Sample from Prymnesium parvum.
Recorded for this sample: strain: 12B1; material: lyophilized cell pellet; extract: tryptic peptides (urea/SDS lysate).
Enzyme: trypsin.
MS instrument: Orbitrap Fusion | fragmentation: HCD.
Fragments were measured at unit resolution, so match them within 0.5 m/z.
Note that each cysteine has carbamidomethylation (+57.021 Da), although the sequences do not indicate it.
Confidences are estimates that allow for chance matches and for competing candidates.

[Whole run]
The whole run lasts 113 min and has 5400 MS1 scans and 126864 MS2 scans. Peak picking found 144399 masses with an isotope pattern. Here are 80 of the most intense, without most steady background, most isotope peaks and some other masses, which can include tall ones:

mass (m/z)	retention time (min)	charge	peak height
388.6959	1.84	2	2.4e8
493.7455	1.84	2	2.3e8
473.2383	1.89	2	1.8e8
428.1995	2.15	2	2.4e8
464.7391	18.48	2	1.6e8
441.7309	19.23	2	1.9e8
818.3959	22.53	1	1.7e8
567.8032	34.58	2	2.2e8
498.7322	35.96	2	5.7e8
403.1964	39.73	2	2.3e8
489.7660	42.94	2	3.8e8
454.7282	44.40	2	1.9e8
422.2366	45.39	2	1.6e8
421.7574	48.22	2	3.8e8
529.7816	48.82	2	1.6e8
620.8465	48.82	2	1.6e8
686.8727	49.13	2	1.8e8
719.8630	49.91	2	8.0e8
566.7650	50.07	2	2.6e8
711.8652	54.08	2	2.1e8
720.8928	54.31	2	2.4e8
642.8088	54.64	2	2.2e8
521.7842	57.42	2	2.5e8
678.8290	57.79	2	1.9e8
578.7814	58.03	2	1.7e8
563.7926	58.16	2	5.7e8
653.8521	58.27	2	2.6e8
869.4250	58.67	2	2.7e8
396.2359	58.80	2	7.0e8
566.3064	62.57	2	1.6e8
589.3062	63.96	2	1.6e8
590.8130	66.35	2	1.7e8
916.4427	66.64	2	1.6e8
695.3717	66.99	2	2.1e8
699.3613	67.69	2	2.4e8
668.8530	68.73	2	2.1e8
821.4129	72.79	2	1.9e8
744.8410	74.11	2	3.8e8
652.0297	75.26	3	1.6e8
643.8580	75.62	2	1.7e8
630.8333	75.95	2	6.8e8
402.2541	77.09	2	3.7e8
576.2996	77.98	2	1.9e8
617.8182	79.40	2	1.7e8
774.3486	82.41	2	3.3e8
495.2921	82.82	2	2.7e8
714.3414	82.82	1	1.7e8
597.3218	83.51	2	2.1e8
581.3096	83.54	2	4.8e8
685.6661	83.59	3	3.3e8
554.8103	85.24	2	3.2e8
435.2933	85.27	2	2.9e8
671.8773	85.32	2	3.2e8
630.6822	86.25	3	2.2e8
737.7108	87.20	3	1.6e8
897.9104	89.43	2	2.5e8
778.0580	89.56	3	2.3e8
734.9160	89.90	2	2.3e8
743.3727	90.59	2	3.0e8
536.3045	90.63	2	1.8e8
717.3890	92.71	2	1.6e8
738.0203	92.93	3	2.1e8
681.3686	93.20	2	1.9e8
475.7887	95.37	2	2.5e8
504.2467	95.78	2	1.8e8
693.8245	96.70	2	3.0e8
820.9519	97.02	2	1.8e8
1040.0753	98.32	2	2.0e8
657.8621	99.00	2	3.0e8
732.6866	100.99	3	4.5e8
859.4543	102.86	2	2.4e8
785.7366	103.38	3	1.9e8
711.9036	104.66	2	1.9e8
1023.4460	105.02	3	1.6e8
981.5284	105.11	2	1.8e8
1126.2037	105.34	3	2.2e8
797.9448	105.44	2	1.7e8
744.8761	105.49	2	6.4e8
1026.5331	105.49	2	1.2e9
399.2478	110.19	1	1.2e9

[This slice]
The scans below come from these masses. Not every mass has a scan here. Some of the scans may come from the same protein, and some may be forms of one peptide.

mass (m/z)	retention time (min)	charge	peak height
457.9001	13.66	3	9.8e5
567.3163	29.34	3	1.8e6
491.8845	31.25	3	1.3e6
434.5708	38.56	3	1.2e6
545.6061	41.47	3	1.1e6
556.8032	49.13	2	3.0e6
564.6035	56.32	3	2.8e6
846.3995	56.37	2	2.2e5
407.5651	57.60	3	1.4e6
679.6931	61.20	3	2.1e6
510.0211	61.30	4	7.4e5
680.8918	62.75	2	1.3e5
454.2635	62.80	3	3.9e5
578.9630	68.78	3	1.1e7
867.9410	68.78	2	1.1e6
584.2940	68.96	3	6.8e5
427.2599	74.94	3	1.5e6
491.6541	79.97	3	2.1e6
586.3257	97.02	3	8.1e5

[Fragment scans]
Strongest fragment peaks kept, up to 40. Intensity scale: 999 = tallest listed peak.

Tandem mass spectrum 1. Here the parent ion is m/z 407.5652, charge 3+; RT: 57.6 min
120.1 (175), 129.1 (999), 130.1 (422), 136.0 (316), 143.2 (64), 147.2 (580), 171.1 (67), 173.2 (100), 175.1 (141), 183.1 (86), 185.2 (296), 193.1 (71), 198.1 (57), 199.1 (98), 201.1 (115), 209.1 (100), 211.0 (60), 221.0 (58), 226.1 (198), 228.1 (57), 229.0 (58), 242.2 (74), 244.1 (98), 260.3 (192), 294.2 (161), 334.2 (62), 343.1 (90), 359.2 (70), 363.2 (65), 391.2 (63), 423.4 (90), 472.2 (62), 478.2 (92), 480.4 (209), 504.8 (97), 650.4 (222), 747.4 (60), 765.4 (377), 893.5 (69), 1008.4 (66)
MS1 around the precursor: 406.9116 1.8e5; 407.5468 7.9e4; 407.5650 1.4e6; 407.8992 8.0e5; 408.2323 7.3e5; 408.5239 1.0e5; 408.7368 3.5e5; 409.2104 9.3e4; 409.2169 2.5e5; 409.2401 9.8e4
Potential peptides:
1) VLDKDGLGYIK [confident]
Source protein: EF-hand domain-containing protein (AB1Y20_021297, A0AB34JHW1)
Marked peaks: y1-H2O (129.1); immonium Y (136.0); y1 (147.2); a2 (185.2); y2-H2O (242.2); y2 (260.3); y3 (423.4); b9-H2O++ (472.2); y4 (480.4); y9++ (504.8); y6 (650.4); y7-H2O (747.4); y7 (765.4); y8 (893.5)

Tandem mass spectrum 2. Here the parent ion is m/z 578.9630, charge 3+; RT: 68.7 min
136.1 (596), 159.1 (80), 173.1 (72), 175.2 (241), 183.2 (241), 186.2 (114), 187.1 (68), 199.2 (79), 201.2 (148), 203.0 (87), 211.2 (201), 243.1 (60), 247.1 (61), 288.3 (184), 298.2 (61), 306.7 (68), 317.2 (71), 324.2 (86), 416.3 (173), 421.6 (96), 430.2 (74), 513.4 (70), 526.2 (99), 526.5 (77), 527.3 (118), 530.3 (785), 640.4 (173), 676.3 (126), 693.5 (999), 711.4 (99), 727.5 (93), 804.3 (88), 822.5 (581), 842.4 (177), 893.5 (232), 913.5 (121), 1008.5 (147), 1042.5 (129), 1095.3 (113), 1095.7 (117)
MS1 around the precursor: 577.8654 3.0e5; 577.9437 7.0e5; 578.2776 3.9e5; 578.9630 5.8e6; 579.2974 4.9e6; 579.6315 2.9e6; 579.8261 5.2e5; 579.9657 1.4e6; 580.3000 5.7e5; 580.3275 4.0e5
Potential peptides:
1) MGKPILSDAEYNQLR [confident]
Source protein: Uncharacterized protein (AB1Y20_013468, A0AB34IIT3)
Marked peaks: immonium Y (136.1); b3++ (159.1); y1 (175.2); y2 (288.3); b3 (317.2); y3 (416.3); b8++ (421.6); b5 (527.3); y4 (530.3); b6 (640.4); y5-NH3 (676.3); y5 (693.5); b7 (727.5); y6-H2O (804.3); y6 (822.5); b8 (842.4); y7 (893.5); b9 (913.5); y8 (1008.5); b10 (1042.5); y9 (1095.7)

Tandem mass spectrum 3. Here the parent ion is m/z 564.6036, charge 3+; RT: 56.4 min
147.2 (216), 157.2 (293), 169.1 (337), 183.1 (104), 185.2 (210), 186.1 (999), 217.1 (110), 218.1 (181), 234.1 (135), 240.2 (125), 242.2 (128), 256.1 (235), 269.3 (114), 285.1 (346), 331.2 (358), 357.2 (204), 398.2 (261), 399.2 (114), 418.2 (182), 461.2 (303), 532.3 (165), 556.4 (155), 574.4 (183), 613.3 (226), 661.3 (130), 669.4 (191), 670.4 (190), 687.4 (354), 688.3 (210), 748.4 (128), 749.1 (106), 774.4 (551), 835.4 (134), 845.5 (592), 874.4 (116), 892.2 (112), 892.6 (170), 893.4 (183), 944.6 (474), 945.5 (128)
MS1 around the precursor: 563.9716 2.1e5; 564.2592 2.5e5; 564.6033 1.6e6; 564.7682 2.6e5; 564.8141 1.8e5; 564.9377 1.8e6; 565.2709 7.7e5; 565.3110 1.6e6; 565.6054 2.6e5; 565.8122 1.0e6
Potential peptides:
1) FIHMSALGSSENSPSK [confident]
Source protein: NAD-dependent epimerase/dehydratase domain-containing protein (AB1Y20_009383, A0AB34K4B8)
Marked peaks: y1 (147.2); y2-NH3 (217.1); y2 (234.1); y3 (331.2); b3 (398.2); y4 or y8++ (418.2); y5 (532.3); y6 (661.3); b6-H2O (669.4); b6 (687.4); y7 (748.4); y8 (835.4); y9 (892.6); b9 (944.6); b9 isotope (945.5)

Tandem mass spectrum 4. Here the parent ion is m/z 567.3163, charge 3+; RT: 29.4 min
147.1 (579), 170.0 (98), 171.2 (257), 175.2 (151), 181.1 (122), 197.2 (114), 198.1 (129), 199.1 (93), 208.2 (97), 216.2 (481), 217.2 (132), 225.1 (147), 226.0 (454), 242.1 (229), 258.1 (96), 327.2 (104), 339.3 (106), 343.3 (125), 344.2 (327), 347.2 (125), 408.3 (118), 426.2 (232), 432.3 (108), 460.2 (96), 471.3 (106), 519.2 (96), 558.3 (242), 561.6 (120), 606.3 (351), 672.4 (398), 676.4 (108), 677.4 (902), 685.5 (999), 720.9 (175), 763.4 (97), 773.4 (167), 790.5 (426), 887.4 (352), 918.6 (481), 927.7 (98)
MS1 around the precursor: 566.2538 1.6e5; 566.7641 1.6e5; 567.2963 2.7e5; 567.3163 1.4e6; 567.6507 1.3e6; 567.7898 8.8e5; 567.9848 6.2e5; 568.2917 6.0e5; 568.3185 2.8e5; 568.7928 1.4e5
Potential peptides:
1) RLNSSNTNKPQLSIK [confident]
Source protein: Large ribosomal subunit protein uL15/eL18 domain-containing protein (AB1Y20_005799, A0AB34J2N5)
Marked peaks: y1 (147.1); a2 or y2-H2O (242.1); b9+++ (339.3); y6++ (343.3); y3 (347.2); y4 (460.2); b4 (471.3); b5 (558.3); precursor-H2O+++ (561.6); b6 (672.4); b12++ (677.4); y6 (685.5); b13++ (720.9); y14-H2O++ (763.4); b7 (773.4); b8 (887.4)

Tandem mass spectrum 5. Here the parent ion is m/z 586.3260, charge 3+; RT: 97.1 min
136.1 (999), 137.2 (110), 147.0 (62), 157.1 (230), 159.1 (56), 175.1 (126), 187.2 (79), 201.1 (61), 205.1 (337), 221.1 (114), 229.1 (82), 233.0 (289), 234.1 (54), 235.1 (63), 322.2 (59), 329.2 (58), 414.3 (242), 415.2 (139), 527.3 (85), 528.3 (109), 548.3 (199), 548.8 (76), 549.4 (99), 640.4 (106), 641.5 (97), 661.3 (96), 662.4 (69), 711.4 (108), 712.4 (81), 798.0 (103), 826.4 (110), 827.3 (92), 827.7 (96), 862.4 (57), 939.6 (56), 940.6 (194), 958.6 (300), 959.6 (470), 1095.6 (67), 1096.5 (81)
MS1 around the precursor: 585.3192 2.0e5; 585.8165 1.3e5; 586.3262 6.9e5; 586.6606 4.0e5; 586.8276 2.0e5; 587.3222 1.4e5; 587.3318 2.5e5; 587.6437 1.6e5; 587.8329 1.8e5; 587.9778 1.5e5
Potential peptides:
1) YGTLNIHPSLLPLYR [confident]
Source protein: Methionyl-tRNA formyltransferase, mitochondrial (AB1Y20_010639, A0AB34IQ40)
Marked peaks: immonium Y (136.1); y1-H2O (157.1); y1 (175.1); b2 (221.1); b3 (322.2); y4 (548.3); y5 (661.3); y8-H2O (940.6); y8 (958.6); y9 (1095.6); b10 (1096.5)

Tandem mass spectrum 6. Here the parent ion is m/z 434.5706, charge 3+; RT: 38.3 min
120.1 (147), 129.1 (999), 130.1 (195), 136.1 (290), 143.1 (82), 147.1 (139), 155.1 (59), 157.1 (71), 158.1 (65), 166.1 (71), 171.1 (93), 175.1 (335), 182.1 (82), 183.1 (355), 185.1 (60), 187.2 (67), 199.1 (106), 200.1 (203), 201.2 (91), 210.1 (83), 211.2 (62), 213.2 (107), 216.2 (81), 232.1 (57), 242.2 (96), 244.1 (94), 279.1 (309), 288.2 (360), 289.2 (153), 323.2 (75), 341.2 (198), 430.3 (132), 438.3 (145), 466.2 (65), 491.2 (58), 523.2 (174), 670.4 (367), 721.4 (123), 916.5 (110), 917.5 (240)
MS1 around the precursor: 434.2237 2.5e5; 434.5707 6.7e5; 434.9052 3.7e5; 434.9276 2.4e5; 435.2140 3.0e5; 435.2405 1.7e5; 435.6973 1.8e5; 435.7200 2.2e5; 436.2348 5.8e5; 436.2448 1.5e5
Potential peptides:
1) LGSKPLTDSDIR [confident]
Source protein: Hemerythrin-like domain-containing protein (AB1Y20_012473, A0AB34IKY2)
Marked peaks: a2 (143.1); y1-H2O (157.1); b2 (171.1); y1 (175.1); b5++ (242.2); y2 (288.2); b5-NH3 (466.2); y9++ (523.2); y8 (916.5)

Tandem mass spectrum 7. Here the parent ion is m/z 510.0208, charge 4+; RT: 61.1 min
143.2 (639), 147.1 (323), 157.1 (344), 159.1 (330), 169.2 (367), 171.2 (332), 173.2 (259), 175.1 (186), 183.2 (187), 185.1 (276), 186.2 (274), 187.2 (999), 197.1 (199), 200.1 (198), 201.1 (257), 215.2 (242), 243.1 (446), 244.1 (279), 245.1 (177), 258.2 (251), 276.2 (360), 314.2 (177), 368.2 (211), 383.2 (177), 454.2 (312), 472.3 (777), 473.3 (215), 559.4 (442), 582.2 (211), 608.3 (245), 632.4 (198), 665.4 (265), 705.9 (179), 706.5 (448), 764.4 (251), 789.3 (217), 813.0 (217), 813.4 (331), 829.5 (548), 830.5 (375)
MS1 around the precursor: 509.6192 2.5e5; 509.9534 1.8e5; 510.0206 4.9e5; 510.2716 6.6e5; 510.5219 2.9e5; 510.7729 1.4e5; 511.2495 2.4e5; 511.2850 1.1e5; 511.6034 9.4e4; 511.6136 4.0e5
Potential peptides:
1) GGQAVTLSNDHKPFLPVEK [probable]
Source protein: PPM-type phosphatase domain-containing protein (AB1Y20_010151, A0AB34K2U0)
Marked peaks: y1 (147.1); a3 (215.2); b3 (243.1); y2-H2O (258.2); y2 (276.2); b4 (314.2); y4 (472.3); y4 isotope (473.3); y12++ (705.9); y14++ (813.4); y7 (829.5); y7 isotope (830.5)

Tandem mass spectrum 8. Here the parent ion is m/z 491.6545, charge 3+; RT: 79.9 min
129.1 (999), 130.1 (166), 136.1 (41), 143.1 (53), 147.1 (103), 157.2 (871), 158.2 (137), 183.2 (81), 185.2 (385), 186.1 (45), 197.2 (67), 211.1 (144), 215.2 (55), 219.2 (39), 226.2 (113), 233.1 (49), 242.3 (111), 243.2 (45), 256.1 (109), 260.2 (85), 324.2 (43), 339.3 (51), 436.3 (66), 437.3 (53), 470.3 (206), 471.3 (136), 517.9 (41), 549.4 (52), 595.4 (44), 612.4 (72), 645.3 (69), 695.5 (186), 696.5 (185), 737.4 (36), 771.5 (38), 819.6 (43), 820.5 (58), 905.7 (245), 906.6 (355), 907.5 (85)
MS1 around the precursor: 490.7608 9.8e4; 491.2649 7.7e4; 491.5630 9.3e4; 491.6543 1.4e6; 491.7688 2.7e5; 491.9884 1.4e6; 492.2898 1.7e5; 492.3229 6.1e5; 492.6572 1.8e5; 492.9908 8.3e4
Potential peptides:
1) ALAAIKPLPQPLLK [confident]
Source protein: Letm1 RBD domain-containing protein (AB1Y20_000829, A0AB34KA93)
Marked peaks: y1-H2O (129.1); y1 (147.1); a2 (157.2); b2 (185.2); y2-H2O (242.3); b3 (256.1); y2 (260.2); b7-H2O++ (324.2); y4 (470.3); y6 (695.5); y8 (905.7)

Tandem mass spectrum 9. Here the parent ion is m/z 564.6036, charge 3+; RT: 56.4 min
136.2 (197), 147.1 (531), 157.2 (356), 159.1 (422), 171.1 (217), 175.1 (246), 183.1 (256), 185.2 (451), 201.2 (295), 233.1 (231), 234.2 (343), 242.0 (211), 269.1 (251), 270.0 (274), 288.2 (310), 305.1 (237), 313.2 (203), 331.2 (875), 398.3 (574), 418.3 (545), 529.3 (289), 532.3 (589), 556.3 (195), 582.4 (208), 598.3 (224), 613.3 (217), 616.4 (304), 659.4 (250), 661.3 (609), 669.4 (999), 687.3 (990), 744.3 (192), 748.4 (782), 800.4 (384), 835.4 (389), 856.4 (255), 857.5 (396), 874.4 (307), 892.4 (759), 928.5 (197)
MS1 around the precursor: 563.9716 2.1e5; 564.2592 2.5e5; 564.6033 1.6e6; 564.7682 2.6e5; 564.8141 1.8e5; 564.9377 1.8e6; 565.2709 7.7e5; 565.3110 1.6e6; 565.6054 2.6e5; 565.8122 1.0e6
Same precursor as scan 3 and at about the same time. Shared peaks include that scan's y1, y2, y3, y5, y6, y7, y8 and y9.
Potential peptides:
1) FIHMSALGSSENSPSK [confident]
Source protein: NAD-dependent epimerase/dehydratase domain-containing protein (AB1Y20_009383, A0AB34K4B8)
Marked peaks: y1 (147.1); a2 (233.1); y2 (234.2); y3-H2O (313.2); y3 (331.2); b3 (398.3); y4 (418.3); b4 (529.3); y5 (532.3); y12++ (582.4); b5-H2O (598.3); b5 (616.4); a6 (659.4); y6 (661.3); b6-H2O (669.4); b6 (687.3); y7 (748.4); b7 (800.4); y8 (835.4); b8 (857.5); y9 (892.4)

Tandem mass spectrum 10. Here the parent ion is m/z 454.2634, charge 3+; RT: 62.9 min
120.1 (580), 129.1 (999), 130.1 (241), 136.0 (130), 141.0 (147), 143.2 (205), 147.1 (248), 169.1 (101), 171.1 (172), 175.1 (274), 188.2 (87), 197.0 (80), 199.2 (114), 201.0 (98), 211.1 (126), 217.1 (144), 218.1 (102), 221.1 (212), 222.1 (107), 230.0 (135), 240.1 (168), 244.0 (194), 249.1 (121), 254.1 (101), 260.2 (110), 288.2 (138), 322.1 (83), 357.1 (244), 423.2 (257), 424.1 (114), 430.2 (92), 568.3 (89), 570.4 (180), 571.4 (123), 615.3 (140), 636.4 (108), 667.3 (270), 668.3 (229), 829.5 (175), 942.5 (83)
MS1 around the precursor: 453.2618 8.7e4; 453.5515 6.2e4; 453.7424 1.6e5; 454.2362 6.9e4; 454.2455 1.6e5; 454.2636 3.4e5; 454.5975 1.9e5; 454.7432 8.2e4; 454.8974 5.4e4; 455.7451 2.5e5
Potential peptides:
1) LGTFLNETKPLK [confident]
Source protein: Uncharacterized protein (AB1Y20_012226, A0AB34INH2)
Marked peaks: immonium F (120.1); y1-H2O (129.1); a2 (143.2); y1 (147.1); b2 (171.1); a3 (244.0); b3-H2O (254.1); y2 (260.2); y3 (357.1); y5-H2O (568.3); y7 (829.5); y8 (942.5)

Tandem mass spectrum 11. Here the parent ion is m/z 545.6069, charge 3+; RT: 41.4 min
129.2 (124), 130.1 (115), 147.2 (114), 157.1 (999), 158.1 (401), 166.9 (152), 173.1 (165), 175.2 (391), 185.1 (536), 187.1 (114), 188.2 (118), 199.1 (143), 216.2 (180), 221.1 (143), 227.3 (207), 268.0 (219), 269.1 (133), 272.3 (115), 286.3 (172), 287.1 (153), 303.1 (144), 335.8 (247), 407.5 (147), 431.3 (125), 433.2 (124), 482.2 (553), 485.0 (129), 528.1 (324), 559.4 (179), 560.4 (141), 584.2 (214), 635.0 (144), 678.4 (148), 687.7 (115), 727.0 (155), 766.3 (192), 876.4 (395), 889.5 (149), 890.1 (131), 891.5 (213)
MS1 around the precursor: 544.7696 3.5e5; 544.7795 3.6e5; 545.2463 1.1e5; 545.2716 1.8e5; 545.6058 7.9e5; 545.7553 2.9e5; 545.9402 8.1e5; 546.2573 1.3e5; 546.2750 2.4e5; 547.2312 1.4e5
Potential peptides:
1) ALPSTFESDQGAQKR [confident]
Source protein: Letm1 RBD domain-containing protein (AB1Y20_000829, A0AB34KA93)
Marked peaks: a2 or y1-H2O (157.1); y1 (175.2); b2 (185.1); y3++ (216.2); y2 (303.1); y3 (431.3); y5 (559.4); y8 (889.5)

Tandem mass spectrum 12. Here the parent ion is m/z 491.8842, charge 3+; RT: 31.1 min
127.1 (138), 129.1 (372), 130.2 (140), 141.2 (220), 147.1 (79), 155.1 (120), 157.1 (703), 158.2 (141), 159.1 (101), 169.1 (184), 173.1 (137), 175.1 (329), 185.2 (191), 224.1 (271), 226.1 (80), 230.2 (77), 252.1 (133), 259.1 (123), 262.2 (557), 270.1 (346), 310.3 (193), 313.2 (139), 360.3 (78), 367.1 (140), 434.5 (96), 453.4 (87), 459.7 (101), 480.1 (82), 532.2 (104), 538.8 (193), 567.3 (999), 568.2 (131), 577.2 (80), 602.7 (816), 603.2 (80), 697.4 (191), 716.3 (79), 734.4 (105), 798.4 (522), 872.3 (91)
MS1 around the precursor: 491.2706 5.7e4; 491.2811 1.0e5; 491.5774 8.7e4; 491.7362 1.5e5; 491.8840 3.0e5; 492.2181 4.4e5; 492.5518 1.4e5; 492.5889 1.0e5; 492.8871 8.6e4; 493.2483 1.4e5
Potential peptides:
1) DGPAGGGGGDRWESR [confident]
Source protein: Eukaryotic translation initiation factor 3 subunit A (AB1Y20_015703, A0AB34JZA6)
Marked peaks: b2-H2O (155.1); y1-H2O (157.1); b2 (173.1); y1 (175.1); b3-H2O (252.1); y2 (262.2); b3 (270.1); y5++ (367.1); y7++ (453.4); y10++ (538.8); y11++ (567.3); y4 (577.2); y12++ (602.7); y5-NH3 (716.3)

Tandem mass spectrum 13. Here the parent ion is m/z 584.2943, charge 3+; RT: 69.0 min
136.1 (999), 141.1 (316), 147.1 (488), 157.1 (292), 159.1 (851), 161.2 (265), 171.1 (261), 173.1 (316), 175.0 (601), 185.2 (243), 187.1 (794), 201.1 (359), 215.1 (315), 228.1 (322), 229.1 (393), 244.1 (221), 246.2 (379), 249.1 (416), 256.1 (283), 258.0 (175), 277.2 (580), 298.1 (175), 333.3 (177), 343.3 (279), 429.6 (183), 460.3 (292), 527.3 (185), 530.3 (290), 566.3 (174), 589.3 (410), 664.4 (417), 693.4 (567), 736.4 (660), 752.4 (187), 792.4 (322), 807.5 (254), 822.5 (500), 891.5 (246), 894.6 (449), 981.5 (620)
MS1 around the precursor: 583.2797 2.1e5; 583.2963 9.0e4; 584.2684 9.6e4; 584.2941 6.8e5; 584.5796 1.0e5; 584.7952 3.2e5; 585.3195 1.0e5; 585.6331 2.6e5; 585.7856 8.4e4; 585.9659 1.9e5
Against scan 2, this peptide measures about 15.99 Da heavier. Recurring here: scan 2's y1, y4, y5 and y6. Shifted by that mass, divided by the ion's charge: scan 2's b3 to 333.3, b8++ to 429.6.
Potential peptides:
1) M[Oxidation]GKPILSDAEYNQLR [confident]
Source protein: Uncharacterized protein (AB1Y20_013468, A0AB34IIT3)
Marked peaks: immonium Y (136.1); y1-H2O (157.1); y1 (175.0); b2-H2O (187.1); b3 (333.3); b8++ (429.6); y4 (530.3); y5 (693.4); y6 (822.5)

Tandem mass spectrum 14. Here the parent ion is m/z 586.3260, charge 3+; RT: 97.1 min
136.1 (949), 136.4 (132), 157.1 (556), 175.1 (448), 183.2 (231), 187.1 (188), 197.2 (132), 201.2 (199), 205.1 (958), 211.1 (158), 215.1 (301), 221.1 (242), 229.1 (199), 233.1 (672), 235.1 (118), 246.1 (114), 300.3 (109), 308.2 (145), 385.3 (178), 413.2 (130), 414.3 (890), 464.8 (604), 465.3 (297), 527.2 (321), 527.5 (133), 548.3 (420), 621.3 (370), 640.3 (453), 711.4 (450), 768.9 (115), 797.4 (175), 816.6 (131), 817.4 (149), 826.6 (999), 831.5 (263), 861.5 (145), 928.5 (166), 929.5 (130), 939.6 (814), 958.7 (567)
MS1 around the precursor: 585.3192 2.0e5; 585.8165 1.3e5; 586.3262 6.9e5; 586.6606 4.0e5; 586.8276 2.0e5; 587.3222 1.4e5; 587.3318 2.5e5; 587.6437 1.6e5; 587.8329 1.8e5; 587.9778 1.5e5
Same precursor as scan 5 and at about the same time. Shared peaks include scan 5's b2, y1, y4 and y8.
Potential peptides:
1) YGTLNIHPSLLPLYR [probable]
Source protein: Methionyl-tRNA formyltransferase, mitochondrial (AB1Y20_010639, A0AB34IQ40)
Marked peaks: immonium Y (136.1); y1-H2O (157.1); y1 (175.1); b2 (221.1); y4 (548.3); y13++ (768.9); y14++ (797.4); y7 (861.5); y8 (958.7)

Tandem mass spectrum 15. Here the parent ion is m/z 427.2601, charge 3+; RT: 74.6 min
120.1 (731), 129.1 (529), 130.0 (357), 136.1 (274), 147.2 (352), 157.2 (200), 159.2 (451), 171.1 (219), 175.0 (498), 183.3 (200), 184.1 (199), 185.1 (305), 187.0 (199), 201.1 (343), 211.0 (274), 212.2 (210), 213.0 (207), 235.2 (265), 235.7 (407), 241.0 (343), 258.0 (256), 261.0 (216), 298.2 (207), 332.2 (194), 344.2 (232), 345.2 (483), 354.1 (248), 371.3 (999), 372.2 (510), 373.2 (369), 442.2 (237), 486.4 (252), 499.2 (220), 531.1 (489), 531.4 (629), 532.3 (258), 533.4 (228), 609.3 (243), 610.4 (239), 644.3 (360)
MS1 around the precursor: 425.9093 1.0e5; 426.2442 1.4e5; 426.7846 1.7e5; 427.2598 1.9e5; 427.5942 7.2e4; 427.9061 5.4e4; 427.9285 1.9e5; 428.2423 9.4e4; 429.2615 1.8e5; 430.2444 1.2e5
Potential peptides: no reliable match

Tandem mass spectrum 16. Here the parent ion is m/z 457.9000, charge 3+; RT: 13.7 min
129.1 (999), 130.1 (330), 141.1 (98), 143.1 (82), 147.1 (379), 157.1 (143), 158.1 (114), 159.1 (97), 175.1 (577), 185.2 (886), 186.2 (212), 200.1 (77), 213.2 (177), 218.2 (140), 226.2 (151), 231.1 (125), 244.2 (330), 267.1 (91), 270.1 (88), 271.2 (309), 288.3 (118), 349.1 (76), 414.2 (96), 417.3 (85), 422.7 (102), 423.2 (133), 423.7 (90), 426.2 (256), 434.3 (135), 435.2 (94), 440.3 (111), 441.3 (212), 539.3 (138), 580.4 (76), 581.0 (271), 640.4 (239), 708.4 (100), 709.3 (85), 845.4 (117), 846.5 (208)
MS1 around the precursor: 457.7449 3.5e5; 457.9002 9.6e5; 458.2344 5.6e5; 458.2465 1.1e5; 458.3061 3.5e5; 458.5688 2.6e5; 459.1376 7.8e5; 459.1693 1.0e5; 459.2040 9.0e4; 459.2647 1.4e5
Potential peptides: unidentified

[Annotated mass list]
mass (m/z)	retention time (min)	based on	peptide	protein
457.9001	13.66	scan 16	no label	-
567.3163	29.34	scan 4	RLNSSNTNKPQLSIK	Large ribosomal subunit protein uL15/eL18 domain-containing protein (A0AB34J2N5)
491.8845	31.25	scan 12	DGPAGGGGGDRWESR	Eukaryotic translation initiation factor 3 subunit A (A0AB34JZA6)
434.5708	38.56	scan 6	LGSKPLTDSDIR	Hemerythrin-like domain-containing protein (A0AB34IKY2)
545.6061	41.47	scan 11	ALPSTFESDQGAQKR	Letm1 RBD domain-containing protein (A0AB34KA93)
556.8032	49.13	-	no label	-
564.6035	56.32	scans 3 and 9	FIHMSALGSSENSPSK	NAD-dependent epimerase/dehydratase domain-containing protein (A0AB34K4B8)
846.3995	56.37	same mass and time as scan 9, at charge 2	FIHMSALGSSENSPSK	NAD-dependent epimerase/dehydratase domain-containing protein (A0AB34K4B8)
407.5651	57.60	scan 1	VLDKDGLGYIK	EF-hand domain-containing protein (A0AB34JHW1)
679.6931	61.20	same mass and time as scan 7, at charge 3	GGQAVTLSNDHKPFLPVEK	PPM-type phosphatase domain-containing protein (A0AB34K2U0)
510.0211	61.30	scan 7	GGQAVTLSNDHKPFLPVEK	PPM-type phosphatase domain-containing protein (A0AB34K2U0)
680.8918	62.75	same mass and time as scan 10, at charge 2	LGTFLNETKPLK	Uncharacterized protein (A0AB34INH2)
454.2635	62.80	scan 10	LGTFLNETKPLK	Uncharacterized protein (A0AB34INH2)
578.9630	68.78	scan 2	MGKPILSDAEYNQLR	Uncharacterized protein (A0AB34IIT3)
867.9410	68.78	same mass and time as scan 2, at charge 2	MGKPILSDAEYNQLR	Uncharacterized protein (A0AB34IIT3)
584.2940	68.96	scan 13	M[Oxidation]GKPILSDAEYNQLR	Uncharacterized protein (A0AB34IIT3)
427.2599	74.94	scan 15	no label	-
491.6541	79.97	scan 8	ALAAIKPLPQPLLK	Letm1 RBD domain-containing protein (A0AB34KA93)
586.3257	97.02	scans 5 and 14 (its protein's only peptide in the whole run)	YGTLNIHPSLLPLYR	Methionyl-tRNA formyltransferase, mitochondrial (A0AB34IQ40) (rests on one peptide)

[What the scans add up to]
- Scans 8 and 11: 2 peptides of Letm1 RBD domain-containing protein (AB1Y20_000829, A0AB34KA93). These scans cover residues 108-122 and 197-210 of its 330 residues.